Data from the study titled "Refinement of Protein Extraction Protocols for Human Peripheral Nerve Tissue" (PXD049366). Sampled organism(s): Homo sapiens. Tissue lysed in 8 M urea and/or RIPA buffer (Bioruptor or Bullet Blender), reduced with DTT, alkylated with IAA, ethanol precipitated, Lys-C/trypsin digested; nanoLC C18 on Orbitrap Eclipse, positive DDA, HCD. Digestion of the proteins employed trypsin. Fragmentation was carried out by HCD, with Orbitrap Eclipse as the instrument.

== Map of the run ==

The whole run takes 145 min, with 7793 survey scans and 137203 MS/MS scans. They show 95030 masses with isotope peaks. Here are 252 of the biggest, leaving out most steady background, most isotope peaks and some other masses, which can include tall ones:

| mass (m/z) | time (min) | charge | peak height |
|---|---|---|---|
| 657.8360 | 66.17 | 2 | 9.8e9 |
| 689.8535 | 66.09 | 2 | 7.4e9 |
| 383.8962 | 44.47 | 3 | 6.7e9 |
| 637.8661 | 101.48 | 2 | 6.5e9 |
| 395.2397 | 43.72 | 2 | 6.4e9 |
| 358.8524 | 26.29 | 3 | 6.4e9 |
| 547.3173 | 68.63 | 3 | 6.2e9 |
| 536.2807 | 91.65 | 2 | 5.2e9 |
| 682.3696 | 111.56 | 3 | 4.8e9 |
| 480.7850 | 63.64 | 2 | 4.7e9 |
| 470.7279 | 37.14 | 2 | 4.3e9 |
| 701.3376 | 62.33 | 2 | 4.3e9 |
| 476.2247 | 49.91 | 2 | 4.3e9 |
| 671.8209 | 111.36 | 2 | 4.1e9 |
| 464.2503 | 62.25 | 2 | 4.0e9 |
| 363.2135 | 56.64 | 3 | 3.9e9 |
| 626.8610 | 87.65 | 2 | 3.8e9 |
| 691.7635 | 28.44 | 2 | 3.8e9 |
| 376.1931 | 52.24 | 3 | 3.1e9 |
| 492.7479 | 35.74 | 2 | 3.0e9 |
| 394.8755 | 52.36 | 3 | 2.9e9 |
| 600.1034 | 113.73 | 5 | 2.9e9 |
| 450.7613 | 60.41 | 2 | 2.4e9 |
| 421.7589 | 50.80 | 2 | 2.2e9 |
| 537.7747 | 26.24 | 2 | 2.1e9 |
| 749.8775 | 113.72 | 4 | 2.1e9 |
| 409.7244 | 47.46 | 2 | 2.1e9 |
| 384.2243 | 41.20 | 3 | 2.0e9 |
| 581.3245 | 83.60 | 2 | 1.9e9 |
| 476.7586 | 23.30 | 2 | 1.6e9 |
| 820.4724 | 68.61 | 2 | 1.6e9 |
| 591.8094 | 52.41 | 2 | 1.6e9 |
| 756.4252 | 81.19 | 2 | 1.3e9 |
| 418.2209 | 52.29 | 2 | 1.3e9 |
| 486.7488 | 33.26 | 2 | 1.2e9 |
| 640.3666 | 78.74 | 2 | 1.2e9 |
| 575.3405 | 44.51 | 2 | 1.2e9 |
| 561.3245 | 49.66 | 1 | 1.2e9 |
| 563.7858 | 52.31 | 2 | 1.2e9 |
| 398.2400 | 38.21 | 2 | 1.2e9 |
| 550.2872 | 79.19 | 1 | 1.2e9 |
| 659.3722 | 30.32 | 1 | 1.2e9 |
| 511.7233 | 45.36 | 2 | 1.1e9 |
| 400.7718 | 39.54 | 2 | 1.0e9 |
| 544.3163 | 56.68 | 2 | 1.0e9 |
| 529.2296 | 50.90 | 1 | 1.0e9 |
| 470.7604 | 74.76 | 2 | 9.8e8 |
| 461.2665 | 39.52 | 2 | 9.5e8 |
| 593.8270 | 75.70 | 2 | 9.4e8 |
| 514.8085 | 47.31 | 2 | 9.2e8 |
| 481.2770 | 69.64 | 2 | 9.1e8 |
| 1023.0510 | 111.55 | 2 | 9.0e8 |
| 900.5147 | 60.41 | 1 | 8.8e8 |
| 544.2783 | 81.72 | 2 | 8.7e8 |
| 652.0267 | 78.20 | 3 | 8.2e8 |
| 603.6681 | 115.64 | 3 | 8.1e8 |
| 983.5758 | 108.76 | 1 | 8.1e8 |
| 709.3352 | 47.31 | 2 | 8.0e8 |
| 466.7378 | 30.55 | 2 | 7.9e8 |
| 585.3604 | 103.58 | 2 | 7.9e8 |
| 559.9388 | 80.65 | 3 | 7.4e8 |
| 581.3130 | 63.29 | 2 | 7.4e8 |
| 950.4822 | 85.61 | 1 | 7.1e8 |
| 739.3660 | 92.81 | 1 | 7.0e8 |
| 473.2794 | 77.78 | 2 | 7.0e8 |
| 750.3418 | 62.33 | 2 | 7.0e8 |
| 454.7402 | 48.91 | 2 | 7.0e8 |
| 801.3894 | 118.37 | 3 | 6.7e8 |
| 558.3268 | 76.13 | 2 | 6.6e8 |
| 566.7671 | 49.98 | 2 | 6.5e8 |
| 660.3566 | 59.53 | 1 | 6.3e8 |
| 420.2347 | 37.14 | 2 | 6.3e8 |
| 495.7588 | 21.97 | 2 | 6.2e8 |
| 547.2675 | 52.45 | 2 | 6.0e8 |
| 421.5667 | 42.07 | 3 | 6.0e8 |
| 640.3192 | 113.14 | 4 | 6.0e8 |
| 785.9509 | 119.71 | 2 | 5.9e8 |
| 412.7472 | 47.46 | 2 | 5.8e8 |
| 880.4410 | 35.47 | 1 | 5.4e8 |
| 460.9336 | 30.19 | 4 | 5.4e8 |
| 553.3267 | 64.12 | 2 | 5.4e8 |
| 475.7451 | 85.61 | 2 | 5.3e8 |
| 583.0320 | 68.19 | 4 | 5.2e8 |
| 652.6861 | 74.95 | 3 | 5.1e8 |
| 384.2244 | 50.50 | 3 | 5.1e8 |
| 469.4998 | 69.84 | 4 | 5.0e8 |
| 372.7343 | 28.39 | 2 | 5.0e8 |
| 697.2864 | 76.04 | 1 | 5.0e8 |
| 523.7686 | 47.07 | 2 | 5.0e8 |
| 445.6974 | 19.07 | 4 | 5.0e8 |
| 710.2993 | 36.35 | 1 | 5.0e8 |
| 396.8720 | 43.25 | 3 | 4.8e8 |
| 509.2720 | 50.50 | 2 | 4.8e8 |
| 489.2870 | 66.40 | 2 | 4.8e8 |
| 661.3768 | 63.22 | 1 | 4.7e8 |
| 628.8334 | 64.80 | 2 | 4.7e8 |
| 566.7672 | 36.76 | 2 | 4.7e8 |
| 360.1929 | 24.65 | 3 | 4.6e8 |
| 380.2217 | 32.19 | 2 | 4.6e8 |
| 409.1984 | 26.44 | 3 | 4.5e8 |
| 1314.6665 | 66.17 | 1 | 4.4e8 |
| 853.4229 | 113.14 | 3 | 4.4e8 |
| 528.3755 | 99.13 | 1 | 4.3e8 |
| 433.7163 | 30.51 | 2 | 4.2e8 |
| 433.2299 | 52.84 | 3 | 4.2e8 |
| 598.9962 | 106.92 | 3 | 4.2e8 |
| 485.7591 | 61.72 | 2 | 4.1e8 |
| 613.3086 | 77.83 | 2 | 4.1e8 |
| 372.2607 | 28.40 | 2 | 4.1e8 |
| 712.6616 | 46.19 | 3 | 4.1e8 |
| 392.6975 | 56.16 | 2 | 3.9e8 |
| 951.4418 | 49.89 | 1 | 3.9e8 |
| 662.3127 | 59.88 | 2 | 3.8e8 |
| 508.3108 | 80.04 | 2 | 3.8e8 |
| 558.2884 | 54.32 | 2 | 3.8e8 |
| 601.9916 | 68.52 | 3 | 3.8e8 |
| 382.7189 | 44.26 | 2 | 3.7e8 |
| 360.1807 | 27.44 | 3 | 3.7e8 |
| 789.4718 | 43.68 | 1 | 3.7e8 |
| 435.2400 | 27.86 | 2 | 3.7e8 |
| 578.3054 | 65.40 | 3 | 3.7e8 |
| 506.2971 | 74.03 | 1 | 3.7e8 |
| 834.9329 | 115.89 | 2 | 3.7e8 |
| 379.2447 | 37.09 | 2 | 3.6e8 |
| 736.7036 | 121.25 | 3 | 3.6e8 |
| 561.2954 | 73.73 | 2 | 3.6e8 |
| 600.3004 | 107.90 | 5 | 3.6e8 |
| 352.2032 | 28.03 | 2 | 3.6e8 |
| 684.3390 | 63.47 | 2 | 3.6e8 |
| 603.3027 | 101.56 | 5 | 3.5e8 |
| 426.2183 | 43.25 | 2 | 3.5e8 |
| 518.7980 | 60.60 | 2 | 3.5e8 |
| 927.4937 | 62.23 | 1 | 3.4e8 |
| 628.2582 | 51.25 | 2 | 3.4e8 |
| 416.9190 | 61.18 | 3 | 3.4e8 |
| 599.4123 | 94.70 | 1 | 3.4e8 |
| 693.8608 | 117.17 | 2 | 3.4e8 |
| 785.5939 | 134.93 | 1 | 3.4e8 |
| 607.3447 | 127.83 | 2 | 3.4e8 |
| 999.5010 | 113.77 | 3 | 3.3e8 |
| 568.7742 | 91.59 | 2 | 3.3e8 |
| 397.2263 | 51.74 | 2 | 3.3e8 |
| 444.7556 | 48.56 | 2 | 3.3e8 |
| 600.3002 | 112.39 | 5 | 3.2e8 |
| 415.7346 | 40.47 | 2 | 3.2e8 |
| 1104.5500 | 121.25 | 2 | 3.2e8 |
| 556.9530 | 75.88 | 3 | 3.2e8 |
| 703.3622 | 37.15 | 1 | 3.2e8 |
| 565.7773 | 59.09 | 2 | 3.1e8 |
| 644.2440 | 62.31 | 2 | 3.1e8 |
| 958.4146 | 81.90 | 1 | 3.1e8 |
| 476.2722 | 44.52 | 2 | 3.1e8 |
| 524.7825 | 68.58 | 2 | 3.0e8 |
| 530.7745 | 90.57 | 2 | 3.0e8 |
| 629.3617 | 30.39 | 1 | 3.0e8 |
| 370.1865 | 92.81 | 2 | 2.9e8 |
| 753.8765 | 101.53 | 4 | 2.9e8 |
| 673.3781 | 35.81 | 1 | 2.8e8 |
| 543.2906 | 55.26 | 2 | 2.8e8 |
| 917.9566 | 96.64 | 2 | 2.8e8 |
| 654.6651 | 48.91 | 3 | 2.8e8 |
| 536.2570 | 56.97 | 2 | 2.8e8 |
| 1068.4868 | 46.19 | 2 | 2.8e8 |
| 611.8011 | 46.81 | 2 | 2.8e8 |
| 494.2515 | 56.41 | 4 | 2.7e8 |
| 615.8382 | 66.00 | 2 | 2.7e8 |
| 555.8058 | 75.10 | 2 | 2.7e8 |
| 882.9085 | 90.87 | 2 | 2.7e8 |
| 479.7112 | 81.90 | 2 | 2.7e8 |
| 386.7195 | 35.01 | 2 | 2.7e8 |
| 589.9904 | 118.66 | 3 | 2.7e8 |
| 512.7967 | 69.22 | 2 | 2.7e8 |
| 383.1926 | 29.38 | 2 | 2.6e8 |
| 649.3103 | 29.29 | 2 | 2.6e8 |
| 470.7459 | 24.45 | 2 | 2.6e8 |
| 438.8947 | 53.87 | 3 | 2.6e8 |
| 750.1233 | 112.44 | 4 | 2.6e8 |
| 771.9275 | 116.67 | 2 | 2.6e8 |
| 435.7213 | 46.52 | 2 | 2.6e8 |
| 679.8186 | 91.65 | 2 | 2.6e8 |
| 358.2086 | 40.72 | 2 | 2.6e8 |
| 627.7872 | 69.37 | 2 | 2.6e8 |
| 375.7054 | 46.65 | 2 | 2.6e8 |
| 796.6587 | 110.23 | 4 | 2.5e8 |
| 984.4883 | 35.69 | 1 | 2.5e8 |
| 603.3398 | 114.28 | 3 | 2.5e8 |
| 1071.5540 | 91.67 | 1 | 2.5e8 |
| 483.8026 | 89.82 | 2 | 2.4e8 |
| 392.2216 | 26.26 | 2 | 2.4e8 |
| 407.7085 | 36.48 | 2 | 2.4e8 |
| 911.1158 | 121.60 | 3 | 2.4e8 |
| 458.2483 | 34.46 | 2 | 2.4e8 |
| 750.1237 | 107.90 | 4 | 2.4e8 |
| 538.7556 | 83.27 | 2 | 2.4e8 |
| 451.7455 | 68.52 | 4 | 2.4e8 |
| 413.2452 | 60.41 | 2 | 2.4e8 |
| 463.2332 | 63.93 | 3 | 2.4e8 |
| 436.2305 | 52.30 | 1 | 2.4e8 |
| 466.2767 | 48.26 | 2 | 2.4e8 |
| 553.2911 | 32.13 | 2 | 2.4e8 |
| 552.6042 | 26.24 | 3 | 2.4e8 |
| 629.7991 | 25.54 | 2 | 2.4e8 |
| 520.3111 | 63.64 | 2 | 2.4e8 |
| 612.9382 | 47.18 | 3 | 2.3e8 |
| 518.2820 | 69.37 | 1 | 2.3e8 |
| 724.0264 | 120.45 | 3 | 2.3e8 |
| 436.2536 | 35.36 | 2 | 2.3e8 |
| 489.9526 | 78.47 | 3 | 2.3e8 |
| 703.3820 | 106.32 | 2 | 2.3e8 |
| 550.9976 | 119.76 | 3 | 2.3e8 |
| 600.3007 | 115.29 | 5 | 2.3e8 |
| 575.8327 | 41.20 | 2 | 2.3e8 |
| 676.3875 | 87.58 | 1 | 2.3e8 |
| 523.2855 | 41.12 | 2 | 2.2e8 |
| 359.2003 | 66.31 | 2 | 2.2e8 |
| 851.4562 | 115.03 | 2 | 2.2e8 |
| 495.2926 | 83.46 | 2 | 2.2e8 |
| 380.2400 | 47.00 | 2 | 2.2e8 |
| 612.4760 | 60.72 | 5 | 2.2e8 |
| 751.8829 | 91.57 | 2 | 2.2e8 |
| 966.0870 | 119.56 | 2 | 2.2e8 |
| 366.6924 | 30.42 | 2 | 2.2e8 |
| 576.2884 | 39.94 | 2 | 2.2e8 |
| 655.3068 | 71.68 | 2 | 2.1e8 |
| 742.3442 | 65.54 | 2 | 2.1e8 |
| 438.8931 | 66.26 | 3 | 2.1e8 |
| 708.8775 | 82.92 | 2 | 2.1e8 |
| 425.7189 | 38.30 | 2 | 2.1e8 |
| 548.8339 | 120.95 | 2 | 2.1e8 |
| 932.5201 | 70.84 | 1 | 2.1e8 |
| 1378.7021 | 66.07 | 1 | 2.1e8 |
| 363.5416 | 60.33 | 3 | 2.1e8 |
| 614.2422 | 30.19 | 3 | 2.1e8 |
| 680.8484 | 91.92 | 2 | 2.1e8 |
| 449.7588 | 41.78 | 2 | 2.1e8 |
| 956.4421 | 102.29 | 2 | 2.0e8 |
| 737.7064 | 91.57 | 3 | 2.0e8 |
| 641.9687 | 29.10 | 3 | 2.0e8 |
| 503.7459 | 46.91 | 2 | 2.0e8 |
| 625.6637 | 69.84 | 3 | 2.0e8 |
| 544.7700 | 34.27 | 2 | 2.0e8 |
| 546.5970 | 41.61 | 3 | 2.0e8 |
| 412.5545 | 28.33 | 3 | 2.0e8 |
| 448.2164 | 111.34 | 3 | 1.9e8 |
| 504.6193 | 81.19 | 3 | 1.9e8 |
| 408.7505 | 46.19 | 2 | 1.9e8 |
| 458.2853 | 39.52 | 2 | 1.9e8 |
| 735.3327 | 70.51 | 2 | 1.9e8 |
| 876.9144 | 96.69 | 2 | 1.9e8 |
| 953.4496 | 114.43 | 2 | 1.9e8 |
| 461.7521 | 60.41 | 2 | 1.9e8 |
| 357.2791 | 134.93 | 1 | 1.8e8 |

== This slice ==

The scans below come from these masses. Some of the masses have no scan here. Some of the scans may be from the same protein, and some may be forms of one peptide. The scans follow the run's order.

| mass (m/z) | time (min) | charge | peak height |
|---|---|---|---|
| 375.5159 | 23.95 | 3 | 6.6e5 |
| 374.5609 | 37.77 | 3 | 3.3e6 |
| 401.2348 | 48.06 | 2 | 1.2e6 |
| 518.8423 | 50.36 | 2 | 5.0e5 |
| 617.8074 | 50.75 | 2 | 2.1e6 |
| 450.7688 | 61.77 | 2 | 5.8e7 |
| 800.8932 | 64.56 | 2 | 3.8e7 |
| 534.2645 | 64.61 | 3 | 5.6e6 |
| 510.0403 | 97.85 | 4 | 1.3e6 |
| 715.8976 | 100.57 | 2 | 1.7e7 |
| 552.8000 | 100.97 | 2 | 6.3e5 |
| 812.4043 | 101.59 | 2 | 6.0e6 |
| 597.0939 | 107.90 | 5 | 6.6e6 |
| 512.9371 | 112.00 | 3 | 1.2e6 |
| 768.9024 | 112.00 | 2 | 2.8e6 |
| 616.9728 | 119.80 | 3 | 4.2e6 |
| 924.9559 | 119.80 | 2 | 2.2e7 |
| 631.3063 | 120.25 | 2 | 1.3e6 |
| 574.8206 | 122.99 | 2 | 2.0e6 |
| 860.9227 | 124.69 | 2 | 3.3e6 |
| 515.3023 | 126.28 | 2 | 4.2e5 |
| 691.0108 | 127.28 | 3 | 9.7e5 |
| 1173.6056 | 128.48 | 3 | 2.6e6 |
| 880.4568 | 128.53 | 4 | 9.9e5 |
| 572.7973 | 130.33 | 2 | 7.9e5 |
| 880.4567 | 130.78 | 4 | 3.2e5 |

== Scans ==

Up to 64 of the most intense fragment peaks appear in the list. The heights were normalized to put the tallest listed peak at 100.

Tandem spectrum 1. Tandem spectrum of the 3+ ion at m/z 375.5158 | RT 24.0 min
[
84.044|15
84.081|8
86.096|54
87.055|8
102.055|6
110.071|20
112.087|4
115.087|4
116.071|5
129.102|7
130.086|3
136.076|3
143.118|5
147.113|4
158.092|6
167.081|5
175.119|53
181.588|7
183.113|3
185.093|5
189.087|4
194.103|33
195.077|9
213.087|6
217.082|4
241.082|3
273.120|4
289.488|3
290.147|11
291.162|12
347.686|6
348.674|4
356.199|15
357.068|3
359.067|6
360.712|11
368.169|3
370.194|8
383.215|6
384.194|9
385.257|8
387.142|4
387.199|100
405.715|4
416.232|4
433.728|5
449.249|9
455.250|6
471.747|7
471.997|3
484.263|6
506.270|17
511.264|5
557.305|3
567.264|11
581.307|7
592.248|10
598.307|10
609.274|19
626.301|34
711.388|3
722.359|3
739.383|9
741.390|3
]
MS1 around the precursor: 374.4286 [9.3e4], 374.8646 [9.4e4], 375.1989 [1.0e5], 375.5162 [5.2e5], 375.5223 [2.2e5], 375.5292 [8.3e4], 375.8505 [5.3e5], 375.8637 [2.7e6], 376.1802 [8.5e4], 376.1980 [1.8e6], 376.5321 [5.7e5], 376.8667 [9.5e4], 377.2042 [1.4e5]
Assigned peaks:
84.044	Imm-E-H2O
102.055	a1
110.071	Imm-H
112.087	Imm-R-NH3
158.092	y1-NH3
175.119	y1
241.082	b2-H2O
289.488	y8^3+
291.162	y5^2+
348.674	y6^2+
383.215	y3
384.194	y7^2+
433.728	y8^2+
484.263	y4
ID: EEVADPTAHR, 99%
From: KN motif and ankyrin repeat domain-containing protein 2 (KANK2, Q63ZY3)
Probably mixed in: NNRPSGIPDR (3+), giving y2 290.147, y3 387.199, y5 557.305, b6 626.301, b7 739.383, y7 741.390

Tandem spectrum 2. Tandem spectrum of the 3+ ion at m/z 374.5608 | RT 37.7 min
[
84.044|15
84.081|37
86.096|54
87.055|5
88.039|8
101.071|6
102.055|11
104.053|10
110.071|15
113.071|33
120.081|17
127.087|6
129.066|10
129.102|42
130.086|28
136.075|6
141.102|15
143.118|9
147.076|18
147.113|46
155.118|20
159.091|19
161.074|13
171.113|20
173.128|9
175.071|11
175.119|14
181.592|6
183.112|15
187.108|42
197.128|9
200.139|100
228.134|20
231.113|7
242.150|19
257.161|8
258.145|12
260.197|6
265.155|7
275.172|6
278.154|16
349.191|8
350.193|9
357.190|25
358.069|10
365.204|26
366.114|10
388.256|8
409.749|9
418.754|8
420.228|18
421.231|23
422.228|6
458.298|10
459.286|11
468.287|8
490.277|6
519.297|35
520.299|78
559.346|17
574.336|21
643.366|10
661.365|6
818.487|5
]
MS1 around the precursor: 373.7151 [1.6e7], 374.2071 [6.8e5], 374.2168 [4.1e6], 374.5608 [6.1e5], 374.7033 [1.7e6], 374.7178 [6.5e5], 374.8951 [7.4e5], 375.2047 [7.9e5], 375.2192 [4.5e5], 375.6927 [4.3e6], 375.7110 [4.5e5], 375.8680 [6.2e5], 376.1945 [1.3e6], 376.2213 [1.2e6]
Assigned peaks:
84.081	Imm-K-NH3
110.071	Imm-H
187.108	y2
265.155	y8^3+
409.749	b8-H2O^2+
418.754	b8^2+
459.286	b9-H2O^2+
468.287	b9^2+
519.297	b5-H2O
818.487	b8-H2O
ID: KVTHAVVTVPA, 40%
From: Endoplasmic reticulum chaperone BiP (HSPA5, P11021), if the peptide is right

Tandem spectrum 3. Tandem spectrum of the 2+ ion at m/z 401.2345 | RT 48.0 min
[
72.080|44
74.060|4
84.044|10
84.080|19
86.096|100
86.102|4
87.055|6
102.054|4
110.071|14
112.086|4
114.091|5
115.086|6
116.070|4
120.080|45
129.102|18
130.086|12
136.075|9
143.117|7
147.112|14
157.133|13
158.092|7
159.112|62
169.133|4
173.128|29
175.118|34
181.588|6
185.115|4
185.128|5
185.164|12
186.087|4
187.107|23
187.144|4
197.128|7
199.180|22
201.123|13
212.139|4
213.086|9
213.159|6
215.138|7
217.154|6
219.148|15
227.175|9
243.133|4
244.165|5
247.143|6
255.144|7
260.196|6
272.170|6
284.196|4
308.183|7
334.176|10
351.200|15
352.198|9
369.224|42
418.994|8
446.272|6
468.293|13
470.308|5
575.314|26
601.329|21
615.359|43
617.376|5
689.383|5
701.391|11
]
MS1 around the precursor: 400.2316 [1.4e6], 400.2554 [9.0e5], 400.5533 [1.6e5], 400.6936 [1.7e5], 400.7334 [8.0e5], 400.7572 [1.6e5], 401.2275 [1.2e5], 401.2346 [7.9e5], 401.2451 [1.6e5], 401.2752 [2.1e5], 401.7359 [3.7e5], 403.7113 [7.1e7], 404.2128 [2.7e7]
Assigned peaks:
72.080	Imm-V
112.086	Imm-R-NH3
120.080	Imm-F
158.092	y1-NH3
159.112	a2
175.118	y1
187.107	b2
255.144	y2-NH3
272.170	y2
308.183	y5^2+
334.176	b3
352.198	y3-NH3
369.224	y3
468.293	y4
615.359	y5
ID: SVFVPPR, 98%
From: Immunoglobulin heavy constant mu (IGHM, P01871) (or a close relative)

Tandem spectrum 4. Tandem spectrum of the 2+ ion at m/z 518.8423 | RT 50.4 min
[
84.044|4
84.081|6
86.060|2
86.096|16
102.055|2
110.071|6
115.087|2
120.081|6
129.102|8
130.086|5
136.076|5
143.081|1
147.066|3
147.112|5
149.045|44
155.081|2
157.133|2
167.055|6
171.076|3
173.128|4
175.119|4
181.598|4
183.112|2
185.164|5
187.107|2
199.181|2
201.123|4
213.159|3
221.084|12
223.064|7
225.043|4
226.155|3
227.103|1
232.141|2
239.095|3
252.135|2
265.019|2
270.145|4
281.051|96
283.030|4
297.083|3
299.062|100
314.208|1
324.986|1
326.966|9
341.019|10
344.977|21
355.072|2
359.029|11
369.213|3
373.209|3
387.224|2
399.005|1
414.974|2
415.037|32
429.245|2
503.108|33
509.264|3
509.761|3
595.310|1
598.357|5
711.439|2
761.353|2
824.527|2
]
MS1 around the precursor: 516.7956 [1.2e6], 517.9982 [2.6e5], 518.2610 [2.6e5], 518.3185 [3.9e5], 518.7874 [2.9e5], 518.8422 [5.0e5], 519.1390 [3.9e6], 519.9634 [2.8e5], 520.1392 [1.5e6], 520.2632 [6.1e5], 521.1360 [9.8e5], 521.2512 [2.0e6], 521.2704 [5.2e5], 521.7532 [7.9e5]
Assigned peaks:
84.044	Imm-E-H2O
84.081	Imm-K-NH3
86.096	Imm-L/I
102.055	Imm-E
129.102	y1-H2O
130.086	y1-NH3
147.112	y1
185.164	a2
213.159	b2
373.209	y3
598.357	y5
711.439	y6
824.527	y7
ID: VLILPKPEK, 70%
From: Antithrombin-III (SERPINC1, P01008), if the peptide is right

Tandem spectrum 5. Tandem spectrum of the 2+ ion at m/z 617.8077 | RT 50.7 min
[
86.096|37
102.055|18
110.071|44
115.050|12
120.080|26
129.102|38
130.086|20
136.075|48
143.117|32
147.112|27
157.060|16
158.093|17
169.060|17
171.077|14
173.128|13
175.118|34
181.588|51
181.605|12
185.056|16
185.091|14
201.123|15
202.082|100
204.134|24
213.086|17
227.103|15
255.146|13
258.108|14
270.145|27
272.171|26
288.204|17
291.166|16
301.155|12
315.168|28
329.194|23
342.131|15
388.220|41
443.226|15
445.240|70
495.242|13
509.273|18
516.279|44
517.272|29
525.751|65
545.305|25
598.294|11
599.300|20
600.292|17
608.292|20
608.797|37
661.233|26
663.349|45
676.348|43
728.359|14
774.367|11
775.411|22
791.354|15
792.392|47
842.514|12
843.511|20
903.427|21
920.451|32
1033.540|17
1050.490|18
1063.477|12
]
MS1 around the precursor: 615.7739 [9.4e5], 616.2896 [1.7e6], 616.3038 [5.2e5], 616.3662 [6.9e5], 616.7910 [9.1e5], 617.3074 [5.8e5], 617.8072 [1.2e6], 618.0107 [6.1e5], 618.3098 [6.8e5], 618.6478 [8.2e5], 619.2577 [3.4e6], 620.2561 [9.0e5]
Assigned peaks:
86.096	Imm-L/I
102.055	Imm-E
120.080	Imm-F
129.102	y1-H2O
130.086	y1-NH3
147.112	y1
185.056	b2-NH3
185.091	int. PS
202.082	b2
204.134	y2
258.108	int. QE
291.166	y3
315.168	b3
388.220	y4
443.226	b4
445.240	y5
516.279	y6
517.272	y10^2+
608.797	p-H2O^2+
663.349	y7
774.367	y8-H2O
792.392	y8
903.427	y9-NH3
920.451	y9
1033.540	y10
ID: SNLQEFAGPSGK, 99%
From: Thiol S-methyltransferase TMT1A (TMT1A, Q9H8H3)

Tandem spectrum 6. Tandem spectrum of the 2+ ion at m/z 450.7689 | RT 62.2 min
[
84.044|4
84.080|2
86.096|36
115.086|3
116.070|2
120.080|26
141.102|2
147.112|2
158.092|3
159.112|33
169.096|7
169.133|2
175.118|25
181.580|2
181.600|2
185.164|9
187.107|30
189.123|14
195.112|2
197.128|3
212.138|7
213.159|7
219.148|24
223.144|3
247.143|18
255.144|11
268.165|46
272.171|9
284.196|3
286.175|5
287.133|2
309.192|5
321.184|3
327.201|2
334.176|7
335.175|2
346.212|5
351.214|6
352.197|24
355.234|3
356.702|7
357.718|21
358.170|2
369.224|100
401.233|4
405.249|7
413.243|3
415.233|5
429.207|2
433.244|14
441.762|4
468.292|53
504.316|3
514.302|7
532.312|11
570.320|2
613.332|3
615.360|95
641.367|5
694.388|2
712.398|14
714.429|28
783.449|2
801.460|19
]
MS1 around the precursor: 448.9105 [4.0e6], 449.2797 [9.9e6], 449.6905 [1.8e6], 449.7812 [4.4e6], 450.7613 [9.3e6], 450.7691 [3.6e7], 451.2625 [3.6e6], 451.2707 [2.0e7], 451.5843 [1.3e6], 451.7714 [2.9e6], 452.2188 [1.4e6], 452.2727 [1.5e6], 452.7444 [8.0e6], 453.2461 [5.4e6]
Against scan 3, this peptide measures about 99.07 Da heavier. The peaks in common include that scan's y1, y2, y3, y4 and y5. Shifted by that mass, divided by the ion's charge: scan 3's b2 to 286.175 (b3 here), b3 to 433.244 (b4 here), y5^2+ to 357.718 (y6^2+ here).
Assigned peaks:
120.080	Imm-F
158.092	y1-NH3
159.112	a2
169.096	b2-H2O
169.133	int. VP-CO
175.118	y1
187.107	b2
195.112	int. PP
197.128	int. VP
219.148	int. VF-CO
247.143	int. VF
255.144	y2-NH3
268.165	b3-H2O
272.171	y2
286.175	b3
334.176	int. SVF
346.212	int. VFV
351.214	y3-H2O
352.197	y3-NH3
357.718	y6^2+
369.224	y3
401.233	y7^2+
405.249	a4
415.233	b4-H2O
433.244	b4
441.762	p-H2O^2+
468.292	y4
504.316	a5
514.302	b5-H2O
532.312	b5
615.360	y5
714.429	y6
783.449	y7-H2O
801.460	y7
ID: VSVFVPPR, 99%
From: Immunoglobulin heavy constant mu (IGHM, P01871) (or a close relative)

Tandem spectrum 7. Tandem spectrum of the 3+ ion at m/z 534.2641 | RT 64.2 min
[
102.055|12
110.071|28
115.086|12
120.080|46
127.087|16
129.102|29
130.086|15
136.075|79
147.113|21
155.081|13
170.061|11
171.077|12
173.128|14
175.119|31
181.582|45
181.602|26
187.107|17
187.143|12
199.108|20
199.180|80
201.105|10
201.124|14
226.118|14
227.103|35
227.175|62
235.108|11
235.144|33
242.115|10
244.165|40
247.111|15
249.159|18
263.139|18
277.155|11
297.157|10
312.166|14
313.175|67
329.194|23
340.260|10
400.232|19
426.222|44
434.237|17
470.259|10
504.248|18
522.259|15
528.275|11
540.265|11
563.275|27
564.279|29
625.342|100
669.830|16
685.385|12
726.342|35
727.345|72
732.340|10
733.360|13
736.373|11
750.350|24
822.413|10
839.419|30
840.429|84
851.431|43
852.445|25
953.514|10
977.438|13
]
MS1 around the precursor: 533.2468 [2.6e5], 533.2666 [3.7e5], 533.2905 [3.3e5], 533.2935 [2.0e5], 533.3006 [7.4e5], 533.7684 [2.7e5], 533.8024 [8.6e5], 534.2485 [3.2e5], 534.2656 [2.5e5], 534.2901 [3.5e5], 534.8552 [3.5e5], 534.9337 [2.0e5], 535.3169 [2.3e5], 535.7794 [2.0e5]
Assigned peaks:
102.055	Imm-E
136.075	Imm-Y
175.119	y1
226.118	int. APG
235.144	a2
263.139	b2
297.157	int. PQA
312.166	y3-NH3
313.175	y6^2+
329.194	y3
400.232	y4
426.222	y8^2+
504.248	b5-H2O
522.259	b5
540.265	y10^2+
625.342	y6
669.830	y13^2+
732.340	b7-H2O
736.373	y7-H2O
750.350	b7
851.431	y8
ID: YVTSAPMPEPQAPGR, 99%
From: Immunoglobulin heavy constant mu (IGHM, P01871) (or a close relative)

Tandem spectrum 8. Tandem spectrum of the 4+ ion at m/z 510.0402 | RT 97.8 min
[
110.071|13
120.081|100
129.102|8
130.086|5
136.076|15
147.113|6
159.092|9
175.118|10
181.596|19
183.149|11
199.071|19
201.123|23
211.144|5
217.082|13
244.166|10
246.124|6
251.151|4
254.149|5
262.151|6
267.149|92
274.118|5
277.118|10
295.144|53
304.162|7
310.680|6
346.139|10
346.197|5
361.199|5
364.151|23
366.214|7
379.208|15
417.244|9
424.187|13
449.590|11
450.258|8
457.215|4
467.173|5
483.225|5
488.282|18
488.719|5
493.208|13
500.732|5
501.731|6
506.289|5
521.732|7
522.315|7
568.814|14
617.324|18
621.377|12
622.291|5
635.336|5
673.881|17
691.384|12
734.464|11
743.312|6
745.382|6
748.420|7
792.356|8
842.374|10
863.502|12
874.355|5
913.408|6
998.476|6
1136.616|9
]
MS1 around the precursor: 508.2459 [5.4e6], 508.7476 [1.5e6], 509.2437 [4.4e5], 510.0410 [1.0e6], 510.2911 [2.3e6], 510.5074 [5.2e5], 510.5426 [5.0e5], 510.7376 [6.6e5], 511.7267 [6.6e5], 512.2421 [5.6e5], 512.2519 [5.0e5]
Assigned peaks:
110.071	Imm-H
159.092	Imm-W
181.596	b3-NH3^2+
251.151	y2-H2O
310.680	b5^2+
346.197	b6^2+
361.199	b3-H2O
366.214	y3
379.208	b3
417.244	y10^3+
449.590	y11^3+
522.315	y4
568.814	y9^2+
621.377	y5
673.881	y11^2+
691.384	b6
734.464	y6
863.502	y7
1136.616	y9
ID: LQHIQAPLSWELVRPHI, 99%
From: Thiol S-methyltransferase TMT1A (TMT1A, Q9H8H3)

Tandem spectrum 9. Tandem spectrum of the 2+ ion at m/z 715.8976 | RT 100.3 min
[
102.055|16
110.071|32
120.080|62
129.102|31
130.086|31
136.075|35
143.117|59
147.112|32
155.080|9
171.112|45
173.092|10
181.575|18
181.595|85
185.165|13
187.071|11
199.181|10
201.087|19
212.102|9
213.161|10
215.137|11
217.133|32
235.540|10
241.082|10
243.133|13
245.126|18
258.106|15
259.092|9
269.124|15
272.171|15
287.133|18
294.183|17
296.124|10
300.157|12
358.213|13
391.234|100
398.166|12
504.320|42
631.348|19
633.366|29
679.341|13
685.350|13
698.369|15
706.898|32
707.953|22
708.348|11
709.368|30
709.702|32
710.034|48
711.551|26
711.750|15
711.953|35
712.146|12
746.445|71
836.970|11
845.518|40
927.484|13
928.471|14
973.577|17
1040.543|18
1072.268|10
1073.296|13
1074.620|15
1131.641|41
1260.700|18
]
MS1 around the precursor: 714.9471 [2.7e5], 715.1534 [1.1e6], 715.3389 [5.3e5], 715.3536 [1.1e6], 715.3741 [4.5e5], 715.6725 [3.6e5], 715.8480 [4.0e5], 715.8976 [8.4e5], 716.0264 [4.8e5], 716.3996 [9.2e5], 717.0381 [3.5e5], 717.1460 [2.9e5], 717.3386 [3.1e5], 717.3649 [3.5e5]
Assigned peaks:
102.055	Imm-E
120.080	Imm-F
129.102	y1-H2O
130.086	y1-NH3
143.117	a2
147.112	y1
171.112	b2
173.092	int. AE-CO
185.165	int. VL-CO
187.071	int. EG
201.087	int. AE
213.161	int. VL
243.133	int. LE
294.183	y2
300.157	b3
358.213	int. LPF
391.234	y3
504.320	y4
633.366	y5
685.350	b7
706.898	p-H2O^2+
746.445	y6
845.518	y7
927.484	b9
973.577	y8
1040.543	b10
1074.620	y9
1131.641	y10
1260.700	y11
ID: VAEGTQVLELPFK, 99%
From: Antithrombin-III (SERPINC1, P01008)

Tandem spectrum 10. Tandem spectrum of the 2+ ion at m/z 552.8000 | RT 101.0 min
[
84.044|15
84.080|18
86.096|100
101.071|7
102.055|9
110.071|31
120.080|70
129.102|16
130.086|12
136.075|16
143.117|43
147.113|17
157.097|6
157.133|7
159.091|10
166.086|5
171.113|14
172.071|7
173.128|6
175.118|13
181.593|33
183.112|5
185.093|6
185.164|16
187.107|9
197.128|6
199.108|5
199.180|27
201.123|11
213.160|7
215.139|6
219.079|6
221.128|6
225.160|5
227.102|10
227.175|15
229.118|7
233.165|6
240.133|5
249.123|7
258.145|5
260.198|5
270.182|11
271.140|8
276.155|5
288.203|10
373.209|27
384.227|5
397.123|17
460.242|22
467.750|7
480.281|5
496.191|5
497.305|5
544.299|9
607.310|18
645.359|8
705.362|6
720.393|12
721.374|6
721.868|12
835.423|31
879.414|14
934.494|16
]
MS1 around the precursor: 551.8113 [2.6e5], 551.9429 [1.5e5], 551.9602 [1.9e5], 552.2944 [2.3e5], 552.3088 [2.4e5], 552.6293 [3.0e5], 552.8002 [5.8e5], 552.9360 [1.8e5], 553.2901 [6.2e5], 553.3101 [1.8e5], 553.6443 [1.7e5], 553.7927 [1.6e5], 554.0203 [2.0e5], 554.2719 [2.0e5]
Assigned peaks:
84.044	Imm-E-H2O
84.080	Imm-K-NH3
86.096	Imm-L/I
102.055	Imm-E
120.080	Imm-F
129.102	y1-H2O
130.086	y1-NH3
143.117	a2
147.113	y1
157.097	int. SP-CO
171.113	b2
185.093	int. SP
185.164	int. LV-CO
199.108	int. PE-CO
201.123	int. DL-CO
213.160	int. LV
227.102	int. PE
229.118	int. DL
258.145	y2-H2O
270.182	b3
276.155	y2
373.209	y3
460.242	y4
467.750	y8^2+
480.281	b5-H2O
607.310	y5
645.359	b6
720.393	y6
835.423	y7
934.494	y8
ID: GLVDLFSPEK, 99%
From: Antithrombin-III (SERPINC1, P01008)

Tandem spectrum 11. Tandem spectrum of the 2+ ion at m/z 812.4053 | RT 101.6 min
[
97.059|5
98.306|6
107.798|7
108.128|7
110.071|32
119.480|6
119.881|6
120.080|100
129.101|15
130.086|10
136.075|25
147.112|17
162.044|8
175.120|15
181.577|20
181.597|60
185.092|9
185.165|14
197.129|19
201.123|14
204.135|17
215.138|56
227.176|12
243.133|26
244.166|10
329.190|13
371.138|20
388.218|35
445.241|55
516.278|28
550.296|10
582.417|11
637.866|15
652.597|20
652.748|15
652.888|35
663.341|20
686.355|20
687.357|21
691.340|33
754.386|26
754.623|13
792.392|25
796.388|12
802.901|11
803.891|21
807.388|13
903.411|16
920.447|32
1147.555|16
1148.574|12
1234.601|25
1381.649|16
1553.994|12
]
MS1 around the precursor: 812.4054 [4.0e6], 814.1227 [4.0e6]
Relative to scan 5, this peptide measures about 389.20 Da heavier. Shared peaks include that scan's y1, y2, y4, y5, y6, y7, y8 and y9.
Assigned peaks:
120.080	Imm-F
129.101	y1-H2O
130.086	y1-NH3
147.112	y1
185.092	int. PS
204.135	y2
215.138	a2
243.133	b2
388.218	y4
445.241	y5
516.278	y6
663.341	y7
686.355	b6-H2O
691.340	y13^2+
792.392	y8
803.891	p-NH3^2+
903.411	y9-NH3
920.447	y9
1147.555	y11
1234.601	y12
1381.649	y13
ID: ELFSNLQEFAGPSGK, 99%
From: Thiol S-methyltransferase TMT1A (TMT1A, Q9H8H3)

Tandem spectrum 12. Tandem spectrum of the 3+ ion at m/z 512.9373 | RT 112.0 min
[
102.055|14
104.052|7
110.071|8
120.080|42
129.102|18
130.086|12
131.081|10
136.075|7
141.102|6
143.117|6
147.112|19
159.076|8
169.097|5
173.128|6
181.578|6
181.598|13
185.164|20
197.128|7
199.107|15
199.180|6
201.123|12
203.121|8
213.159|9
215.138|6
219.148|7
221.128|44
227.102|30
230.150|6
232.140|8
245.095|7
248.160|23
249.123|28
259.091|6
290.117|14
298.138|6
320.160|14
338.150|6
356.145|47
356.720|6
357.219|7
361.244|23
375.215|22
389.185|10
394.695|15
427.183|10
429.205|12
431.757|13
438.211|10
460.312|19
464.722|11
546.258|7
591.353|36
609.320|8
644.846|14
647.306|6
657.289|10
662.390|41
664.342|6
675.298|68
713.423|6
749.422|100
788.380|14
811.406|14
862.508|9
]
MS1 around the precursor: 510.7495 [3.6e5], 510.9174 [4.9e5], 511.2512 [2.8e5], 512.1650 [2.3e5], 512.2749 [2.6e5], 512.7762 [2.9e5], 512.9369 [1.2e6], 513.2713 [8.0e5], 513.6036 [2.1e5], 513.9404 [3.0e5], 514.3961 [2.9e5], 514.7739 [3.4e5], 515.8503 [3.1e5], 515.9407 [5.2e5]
Assigned peaks:
102.055	Imm-E
104.052	Imm-M
120.080	Imm-F
129.102	y1-H2O
130.086	y1-NH3
131.081	int. SA-CO
141.102	int. AP-CO
147.112	y1
159.076	int. SA
169.097	int. AP
173.128	int. IS-CO
185.164	int. VL-CO
197.128	int. LT-H2O
199.107	int. PE-CO
201.123	int. IS
213.159	int. VL
215.138	int. LT
221.128	a2
227.102	int. PE
230.150	y2-H2O
248.160	y2
249.123	b2
259.091	int. EE
290.117	int. SAM
298.138	int. APE
320.160	b3
356.145	int. PEE
361.244	y3
375.215	y7^2+
389.185	int. SAMV
427.183	int. APEE
431.757	y8^2+
460.312	y4
546.258	b5
591.353	y5
609.320	y11^2+
644.846	y12^2+
647.306	a6
657.289	b6-H2O
662.390	y6
675.298	b6
749.422	y7
788.380	b7
862.508	y8
ID: TFAPEEISAMVLTK, 99%
From: Endoplasmic reticulum chaperone BiP (HSPA5, P11021)

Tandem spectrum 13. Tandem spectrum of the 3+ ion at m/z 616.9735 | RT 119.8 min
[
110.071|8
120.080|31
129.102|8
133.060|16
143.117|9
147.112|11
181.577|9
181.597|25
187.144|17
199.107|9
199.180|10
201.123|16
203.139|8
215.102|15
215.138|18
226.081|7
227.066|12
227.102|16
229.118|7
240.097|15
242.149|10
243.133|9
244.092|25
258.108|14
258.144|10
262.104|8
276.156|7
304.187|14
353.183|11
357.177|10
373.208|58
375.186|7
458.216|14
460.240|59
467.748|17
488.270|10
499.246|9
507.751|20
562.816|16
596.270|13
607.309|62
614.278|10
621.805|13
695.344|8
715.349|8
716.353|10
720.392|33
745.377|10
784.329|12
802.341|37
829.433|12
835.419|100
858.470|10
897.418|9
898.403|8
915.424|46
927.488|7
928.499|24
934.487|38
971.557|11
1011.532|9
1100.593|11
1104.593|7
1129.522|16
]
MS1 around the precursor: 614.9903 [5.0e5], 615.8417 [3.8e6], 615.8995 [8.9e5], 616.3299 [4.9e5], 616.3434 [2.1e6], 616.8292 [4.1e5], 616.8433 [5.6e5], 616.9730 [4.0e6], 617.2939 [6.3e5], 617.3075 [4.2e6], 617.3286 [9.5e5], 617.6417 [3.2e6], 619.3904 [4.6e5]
Relative to scan 10, this peptide measures about 744.31 Da heavier. Shared peaks include that scan's y2, y3, y4, y5, y6, y7, y8 and y8^2+. Shifted by that mass: scan 10's b2 to 915.424 (b8 here).
Assigned peaks:
120.080	Imm-F
129.102	y1-H2O
147.112	y1
199.107	int. PE-CO
201.123	int. DL-CO
215.102	int. VD
227.102	int. PE
229.118	int. DL
240.097	b2-H2O
242.149	int. QL
244.092	int. QD
258.108	b2
258.144	y2-H2O
276.156	y2
353.183	b3-H2O
357.177	int. LQD
373.208	y3
460.240	y4
467.748	y8^2+
499.246	b4
596.270	b5-H2O
607.309	y5
614.278	b5
720.392	y6
784.329	b7-H2O
802.341	b7
835.419	y7
897.418	b8-H2O
898.403	b8-NH3
915.424	b8
934.487	y8
1104.593	y10
1129.522	b10
ID: EQLQDMGLVDLFSPEK, 99%
From: Antithrombin-III (SERPINC1, P01008)

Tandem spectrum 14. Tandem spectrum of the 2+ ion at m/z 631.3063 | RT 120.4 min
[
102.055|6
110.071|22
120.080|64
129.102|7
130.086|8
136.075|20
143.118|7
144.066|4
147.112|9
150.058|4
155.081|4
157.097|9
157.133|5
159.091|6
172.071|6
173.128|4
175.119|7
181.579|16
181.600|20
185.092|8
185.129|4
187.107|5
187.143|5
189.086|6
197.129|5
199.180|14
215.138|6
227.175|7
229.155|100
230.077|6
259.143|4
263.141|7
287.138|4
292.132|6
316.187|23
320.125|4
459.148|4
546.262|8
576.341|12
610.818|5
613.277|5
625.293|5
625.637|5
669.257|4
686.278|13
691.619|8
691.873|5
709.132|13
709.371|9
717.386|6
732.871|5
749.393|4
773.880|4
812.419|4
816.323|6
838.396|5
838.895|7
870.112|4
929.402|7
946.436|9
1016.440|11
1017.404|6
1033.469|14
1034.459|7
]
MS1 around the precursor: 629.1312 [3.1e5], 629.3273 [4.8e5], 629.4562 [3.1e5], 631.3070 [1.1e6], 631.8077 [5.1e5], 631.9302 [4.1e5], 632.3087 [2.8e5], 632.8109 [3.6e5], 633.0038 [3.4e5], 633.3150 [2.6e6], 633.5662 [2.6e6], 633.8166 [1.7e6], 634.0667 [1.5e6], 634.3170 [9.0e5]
Assigned peaks:
120.080	Imm-F
157.097	int. SP-CO
185.092	int. SP
229.155	y2
230.077	b2
316.187	y3
459.148	b4
576.341	y5
669.257	b6-NH3
686.278	b6
816.323	b7-NH3
929.402	b8-NH3
946.436	b8
1016.440	b9-NH3
1033.469	b9
ID: NDNDNIFLSPL, 99%
From: Antithrombin-III (SERPINC1, P01008)

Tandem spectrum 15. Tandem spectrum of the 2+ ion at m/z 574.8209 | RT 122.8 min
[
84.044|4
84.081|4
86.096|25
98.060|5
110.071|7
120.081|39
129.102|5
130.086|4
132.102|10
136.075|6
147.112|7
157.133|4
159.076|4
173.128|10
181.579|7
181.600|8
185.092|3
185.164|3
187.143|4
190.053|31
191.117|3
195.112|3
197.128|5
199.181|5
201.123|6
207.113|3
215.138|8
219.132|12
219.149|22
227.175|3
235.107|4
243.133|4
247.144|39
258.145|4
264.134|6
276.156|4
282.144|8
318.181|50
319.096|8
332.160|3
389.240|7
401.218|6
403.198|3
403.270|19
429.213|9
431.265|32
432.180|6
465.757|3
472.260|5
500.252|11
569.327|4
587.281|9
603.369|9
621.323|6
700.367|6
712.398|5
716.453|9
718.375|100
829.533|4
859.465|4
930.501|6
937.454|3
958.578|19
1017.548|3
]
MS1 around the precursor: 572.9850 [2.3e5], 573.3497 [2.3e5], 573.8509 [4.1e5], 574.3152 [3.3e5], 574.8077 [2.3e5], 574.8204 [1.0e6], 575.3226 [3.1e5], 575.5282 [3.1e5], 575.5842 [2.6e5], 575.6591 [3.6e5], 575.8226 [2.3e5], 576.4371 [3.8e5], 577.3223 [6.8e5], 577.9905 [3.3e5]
Assigned peaks:
86.096	Imm-L/I
120.081	Imm-F
132.102	y1
159.076	int. AS
185.092	int. PS
195.112	int. PP
201.123	y2-H2O
207.113	int. SF-CO
219.132	y2
219.149	a2
235.107	int. SF
247.144	b2
264.134	int. PPS-H2O
282.144	int. PPS
318.181	b3
332.160	int. PSF
403.198	int. PSFA
403.270	a4
429.213	int. PPSF
431.265	b4
500.252	int. PPSFA
587.281	int. PPSFAS
621.323	y6
700.367	y7-H2O
712.398	b7
718.375	y7
859.465	b8
930.501	b9
1017.548	b10
ID: VFAIPPSFASI, 99%
From: Immunoglobulin heavy constant mu (IGHM, P01871) (or a close relative)

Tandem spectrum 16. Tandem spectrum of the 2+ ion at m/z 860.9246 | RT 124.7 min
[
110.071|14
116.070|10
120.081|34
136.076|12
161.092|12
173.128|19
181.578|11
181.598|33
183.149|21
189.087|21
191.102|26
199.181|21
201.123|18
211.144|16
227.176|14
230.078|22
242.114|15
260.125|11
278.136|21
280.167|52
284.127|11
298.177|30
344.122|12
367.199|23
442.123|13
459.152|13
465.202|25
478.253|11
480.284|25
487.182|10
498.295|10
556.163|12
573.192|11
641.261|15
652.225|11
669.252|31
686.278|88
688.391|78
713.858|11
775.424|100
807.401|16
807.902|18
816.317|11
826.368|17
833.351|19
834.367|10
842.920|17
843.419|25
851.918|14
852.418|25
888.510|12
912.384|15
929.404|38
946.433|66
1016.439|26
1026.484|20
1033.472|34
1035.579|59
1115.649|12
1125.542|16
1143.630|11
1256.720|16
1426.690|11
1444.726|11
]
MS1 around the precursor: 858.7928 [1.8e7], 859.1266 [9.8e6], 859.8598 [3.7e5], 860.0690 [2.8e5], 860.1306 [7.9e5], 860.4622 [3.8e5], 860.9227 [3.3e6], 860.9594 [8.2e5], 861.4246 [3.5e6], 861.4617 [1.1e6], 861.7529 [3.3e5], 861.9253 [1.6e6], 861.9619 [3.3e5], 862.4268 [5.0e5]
Compared with scan 14, the neutral mass is about 459.24 Da heavier. Shared peaks include that scan's b2, b4, b6, b8 and b9. Moved by the same mass: that scan's y2 to 688.391 (y7 here), y3 to 775.424 (y8 here), y5 to 1035.579 (y10 here).
Assigned peaks:
120.081	Imm-F
161.092	int. ST-CO
173.128	int. LS-CO
183.149	int. PL-CO
189.087	int. ST
191.102	y2
201.123	int. LS
211.144	int. PL
230.078	b2
260.125	y3-H2O
278.136	y3
280.167	int. LSP-H2O
298.177	int. LSP
344.122	b3
442.123	b4-NH3
459.152	b4
478.253	y5
498.295	int. PLSIS
556.163	b5-NH3
573.192	b5
669.252	b6-NH3
686.278	b6
688.391	y7
775.424	y8
816.317	b7-NH3
833.351	b7
851.918	p-H2O^2+
852.418	p-NH3^2+
888.510	y9
929.404	b8-NH3
946.433	b8
1016.439	b9-NH3
1033.472	b9
1035.579	y10
1426.690	b13-NH3
ID: NDNDNIFLSPLSISTA, 99%
From: Antithrombin-III (SERPINC1, P01008)

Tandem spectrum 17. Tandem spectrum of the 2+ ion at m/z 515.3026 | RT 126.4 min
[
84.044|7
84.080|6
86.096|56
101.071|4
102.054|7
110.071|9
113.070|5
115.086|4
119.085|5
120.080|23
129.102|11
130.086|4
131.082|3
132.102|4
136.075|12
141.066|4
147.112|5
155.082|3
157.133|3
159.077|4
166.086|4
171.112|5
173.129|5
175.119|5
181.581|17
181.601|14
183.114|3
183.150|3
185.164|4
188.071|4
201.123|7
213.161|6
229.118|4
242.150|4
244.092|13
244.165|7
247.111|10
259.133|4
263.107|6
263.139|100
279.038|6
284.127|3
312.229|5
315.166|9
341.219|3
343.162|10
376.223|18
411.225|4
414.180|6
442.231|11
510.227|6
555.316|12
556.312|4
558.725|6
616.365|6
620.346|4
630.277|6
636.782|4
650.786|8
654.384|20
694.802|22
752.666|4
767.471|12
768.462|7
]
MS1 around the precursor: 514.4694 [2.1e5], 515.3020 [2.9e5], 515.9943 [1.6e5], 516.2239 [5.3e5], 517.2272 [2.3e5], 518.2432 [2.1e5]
Assigned peaks:
86.096	Imm-L/I
101.071	a2
120.080	Imm-F
166.086	y1
185.164	int. VL-CO
213.161	int. VL
244.092	b3
263.139	y2
312.229	int. VVL
315.166	a4
343.162	b4
376.223	y3
442.231	b5
555.316	b6
654.384	b7
767.471	b8
ID: AGDVVLVIPF, 99%
From: Myc box-dependent-interacting protein 1 (BIN1, O00499)

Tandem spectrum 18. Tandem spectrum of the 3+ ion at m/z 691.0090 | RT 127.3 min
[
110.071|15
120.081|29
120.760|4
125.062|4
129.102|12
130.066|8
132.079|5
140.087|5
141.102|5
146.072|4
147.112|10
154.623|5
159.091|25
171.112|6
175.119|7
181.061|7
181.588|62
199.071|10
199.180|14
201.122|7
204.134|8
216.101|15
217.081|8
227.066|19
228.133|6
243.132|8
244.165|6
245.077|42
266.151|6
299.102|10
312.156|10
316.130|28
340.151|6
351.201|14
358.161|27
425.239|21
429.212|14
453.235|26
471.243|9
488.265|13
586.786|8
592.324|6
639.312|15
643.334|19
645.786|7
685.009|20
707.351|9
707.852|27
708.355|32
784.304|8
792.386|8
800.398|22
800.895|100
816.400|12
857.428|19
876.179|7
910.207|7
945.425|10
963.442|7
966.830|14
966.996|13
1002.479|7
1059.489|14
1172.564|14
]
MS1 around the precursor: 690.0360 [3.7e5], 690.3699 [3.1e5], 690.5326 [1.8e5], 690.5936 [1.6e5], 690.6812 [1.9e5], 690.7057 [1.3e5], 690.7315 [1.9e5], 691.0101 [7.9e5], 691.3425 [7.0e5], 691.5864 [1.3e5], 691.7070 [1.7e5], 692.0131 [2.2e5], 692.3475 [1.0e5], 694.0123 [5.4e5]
Assigned peaks:
110.071	Imm-H
120.081	Imm-F
129.102	y1-H2O
147.112	y1
159.091	Imm-W
204.134	y2
217.081	a2
227.066	b2-H2O
243.132	int. EL
245.077	b2
316.130	int. WE
340.151	b3-H2O
351.201	y3
358.161	b3
429.212	int. IWE
453.235	b4-H2O
471.243	b4
488.265	y4
586.786	y10^2+
639.312	b5-H2O
643.334	y11^2+
685.009	p-H2O^3+
707.852	y12^2+
708.355	y12^2+ isotope
792.386	y13-NH3^2+
800.895	y13^2+
816.400	y7
857.428	y14^2+
1059.489	y9
1172.564	y10
ID: EDLIWELLN(deam)QAQEHFGK, 50%; or EDLIWELLNQ(deam)AQEHFGK, 45%
From: Serotransferrin (TF, P02787)

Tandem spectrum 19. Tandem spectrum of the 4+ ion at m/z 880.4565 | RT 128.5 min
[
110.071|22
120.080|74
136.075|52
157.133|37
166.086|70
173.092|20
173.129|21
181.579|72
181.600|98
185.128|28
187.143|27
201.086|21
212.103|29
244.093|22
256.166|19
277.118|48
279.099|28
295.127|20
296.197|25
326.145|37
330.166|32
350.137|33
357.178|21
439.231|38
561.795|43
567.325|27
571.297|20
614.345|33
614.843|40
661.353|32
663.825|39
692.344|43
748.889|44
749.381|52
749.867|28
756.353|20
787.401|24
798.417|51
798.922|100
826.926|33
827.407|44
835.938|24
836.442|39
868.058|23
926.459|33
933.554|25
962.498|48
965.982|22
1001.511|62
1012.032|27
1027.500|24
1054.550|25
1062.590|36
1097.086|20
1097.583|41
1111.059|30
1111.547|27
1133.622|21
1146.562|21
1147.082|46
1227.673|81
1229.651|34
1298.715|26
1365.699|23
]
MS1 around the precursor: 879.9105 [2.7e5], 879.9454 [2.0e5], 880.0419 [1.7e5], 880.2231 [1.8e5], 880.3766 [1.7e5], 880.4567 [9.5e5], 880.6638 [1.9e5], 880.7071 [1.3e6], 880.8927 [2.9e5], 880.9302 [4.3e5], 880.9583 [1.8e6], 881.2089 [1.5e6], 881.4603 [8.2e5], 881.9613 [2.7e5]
Assigned peaks:
120.080	Imm-F
136.075	Imm-Y
157.133	a2
166.086	y1
185.128	b2
244.093	int. DAG
256.166	b3
277.118	y2-H2O
295.127	y2
296.197	int. PVV
326.145	int. PNN
330.166	int. TLD
350.137	int. YDA
357.178	int. ADAV
439.231	int. PNNL
567.325	int. PNNLK
614.345	y11^2+
614.843	y11^2+ isotope
661.353	y6
756.353	b8
926.459	b10
962.498	y17^2+
1012.032	y18^2+
1027.500	b11
1097.086	y20^2+
1097.583	y20^2+ isotope
1227.673	y11
1298.715	y12
ID: AIAANEADAVTLDAGLVYDAYLAPNNLKPVVAEF, 90%
From: Serotransferrin (TF, P02787)

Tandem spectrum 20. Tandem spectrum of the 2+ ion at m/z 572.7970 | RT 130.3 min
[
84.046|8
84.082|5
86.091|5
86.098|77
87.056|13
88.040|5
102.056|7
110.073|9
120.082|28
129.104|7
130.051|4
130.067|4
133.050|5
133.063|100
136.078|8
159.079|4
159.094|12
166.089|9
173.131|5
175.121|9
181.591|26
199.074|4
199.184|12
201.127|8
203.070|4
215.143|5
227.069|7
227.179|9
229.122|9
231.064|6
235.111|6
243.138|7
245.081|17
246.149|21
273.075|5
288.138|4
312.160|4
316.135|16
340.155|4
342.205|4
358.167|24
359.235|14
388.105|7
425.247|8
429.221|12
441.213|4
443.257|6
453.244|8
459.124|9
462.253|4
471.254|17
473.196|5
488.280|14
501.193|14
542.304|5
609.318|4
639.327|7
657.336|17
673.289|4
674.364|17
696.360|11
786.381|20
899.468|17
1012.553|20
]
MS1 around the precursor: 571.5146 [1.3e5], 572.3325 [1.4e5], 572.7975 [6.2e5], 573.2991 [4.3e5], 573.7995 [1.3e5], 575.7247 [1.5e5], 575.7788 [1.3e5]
Assigned peaks:
84.046	Imm-E-H2O
86.098	Imm-L/I
87.056	Imm-N
88.040	Imm-D
102.056	a1
133.063	y1
159.094	Imm-W
199.184	int. LI-CO
215.143	int. EL-CO
227.069	b2-H2O
227.179	int. LI
229.122	y2-NH3
243.138	int. EL
245.081	b2
246.149	y2
288.138	int. WE-CO
316.135	int. WE
340.155	b3-H2O
342.205	y3-NH3
358.167	b3
359.235	y3
429.221	int. IWE
443.257	a4
453.244	b4-H2O
471.254	b4
488.280	y4
542.304	int. LIWE
639.327	b5-H2O
657.336	b5
674.364	y5
786.381	b6
899.468	b7
1012.553	b8
ID: EDLIWELLN, 99%
From: Serotransferrin (TF, P02787)

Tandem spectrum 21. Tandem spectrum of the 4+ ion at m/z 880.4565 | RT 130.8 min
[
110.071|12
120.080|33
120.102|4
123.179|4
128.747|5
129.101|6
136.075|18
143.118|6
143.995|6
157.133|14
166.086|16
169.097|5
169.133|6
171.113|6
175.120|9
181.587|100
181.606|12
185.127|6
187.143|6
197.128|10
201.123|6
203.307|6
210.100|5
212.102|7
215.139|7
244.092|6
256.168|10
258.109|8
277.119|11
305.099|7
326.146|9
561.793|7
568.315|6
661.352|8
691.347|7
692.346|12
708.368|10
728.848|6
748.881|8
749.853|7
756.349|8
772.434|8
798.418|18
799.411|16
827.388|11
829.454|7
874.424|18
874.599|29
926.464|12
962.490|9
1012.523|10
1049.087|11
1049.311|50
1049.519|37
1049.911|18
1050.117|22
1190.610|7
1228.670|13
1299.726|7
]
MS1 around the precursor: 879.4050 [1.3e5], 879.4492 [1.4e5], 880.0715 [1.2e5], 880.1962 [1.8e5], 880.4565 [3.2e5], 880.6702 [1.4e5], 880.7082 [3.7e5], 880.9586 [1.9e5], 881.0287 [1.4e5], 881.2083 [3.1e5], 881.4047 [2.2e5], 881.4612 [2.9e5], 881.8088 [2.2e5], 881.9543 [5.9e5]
The same precursor as scan 19, but 2 min later. The peaks in common include scan 19's b2, b3, b8, y1, y6 and y17^2+.
Assigned peaks:
120.080	Imm-F
136.075	Imm-Y
157.133	a2
166.086	y1
185.127	b2
244.092	int. DAG
256.168	b3
258.109	int. ADA
277.119	y2-H2O
326.146	int. PNN
661.352	y6
756.349	b8
827.388	b9
962.490	y17^2+
ID: AIAANEADAVTLDAGLVYDAYLAPNNLKPVVAEF, 60%
From: Serotransferrin (TF, P02787), if the peptide is right

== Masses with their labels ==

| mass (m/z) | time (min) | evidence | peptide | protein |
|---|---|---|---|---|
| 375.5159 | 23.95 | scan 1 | EEVADPTAHR | KANK2 |
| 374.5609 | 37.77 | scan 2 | KVTHAVVTVPA (only a guess) | HSPA5, if the peptide is right |
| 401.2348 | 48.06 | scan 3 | SVFVPPR | IGHM (or a close relative) |
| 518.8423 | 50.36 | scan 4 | VLILPKPEK (uncertain) | SERPINC1, if the peptide is right |
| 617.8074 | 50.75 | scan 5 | SNLQEFAGPSGK | TMT1A |
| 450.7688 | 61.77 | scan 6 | VSVFVPPR | IGHM (or a close relative) |
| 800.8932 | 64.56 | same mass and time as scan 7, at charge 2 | YVTSAPMPEPQAPGR | IGHM (or a close relative) |
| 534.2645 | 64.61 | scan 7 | YVTSAPMPEPQAPGR | IGHM (or a close relative) |
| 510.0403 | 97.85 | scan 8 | LQHIQAPLSWELVRPHI | TMT1A |
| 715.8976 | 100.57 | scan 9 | VAEGTQVLELPFK | SERPINC1 |
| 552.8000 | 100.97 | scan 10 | GLVDLFSPEK | SERPINC1 |
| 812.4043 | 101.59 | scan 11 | ELFSNLQEFAGPSGK | TMT1A |
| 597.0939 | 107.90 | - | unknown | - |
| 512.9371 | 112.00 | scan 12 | TFAPEEISAMVLTK | HSPA5 |
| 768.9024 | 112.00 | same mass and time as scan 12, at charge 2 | TFAPEEISAMVLTK | HSPA5 |
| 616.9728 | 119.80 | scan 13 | EQLQDMGLVDLFSPEK | SERPINC1 |
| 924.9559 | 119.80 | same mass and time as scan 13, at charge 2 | EQLQDMGLVDLFSPEK | SERPINC1 |
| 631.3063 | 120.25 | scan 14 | NDNDNIFLSPL | SERPINC1 |
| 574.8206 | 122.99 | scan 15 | VFAIPPSFASI | IGHM (or a close relative) |
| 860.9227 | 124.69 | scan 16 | NDNDNIFLSPLSISTA | SERPINC1 |
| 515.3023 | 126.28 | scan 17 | AGDVVLVIPF | BIN1 |
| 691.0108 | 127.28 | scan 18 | EDLIWELLN(deam)QAQEHFGK (site uncertain) | TF |
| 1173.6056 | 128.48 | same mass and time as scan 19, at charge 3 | AIAANEADAVTLDAGLVYDAYLAPNNLKPVVAEF | TF |
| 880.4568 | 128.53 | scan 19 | AIAANEADAVTLDAGLVYDAYLAPNNLKPVVAEF | TF |
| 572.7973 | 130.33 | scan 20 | EDLIWELLN | TF |
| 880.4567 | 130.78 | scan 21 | AIAANEADAVTLDAGLVYDAYLAPNNLKPVVAEF (uncertain) | TF, if the peptide is right |

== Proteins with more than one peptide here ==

- Scans 3, 6, 7 and 15: 4 peptides of Immunoglobulin heavy constant mu (IGHM, P01871). These scans cover residues 113-120, 224-234 and 377-391 of its 474 residues. Each could also come from a close relative.
- Scans 5, 8 and 11: 3 peptides of Thiol S-methyltransferase TMT1A (TMT1A, Q9H8H3). These scans cover residues 57-71 and 222-238 of its 244 residues.
- Scans 9, 10, 13, 14 and 16: 5 peptides of Antithrombin-III (SERPINC1, P01008). These scans cover residues 103-118, 295-307 and 365-380 of its 464 residues. Scan 4 may belong here too.
- Scans 18, 19 and 20: 3 peptides of Serotransferrin (TF, P02787). These scans cover residues 70-103 and 279-295 of its 698 residues. Scan 21 may belong here too.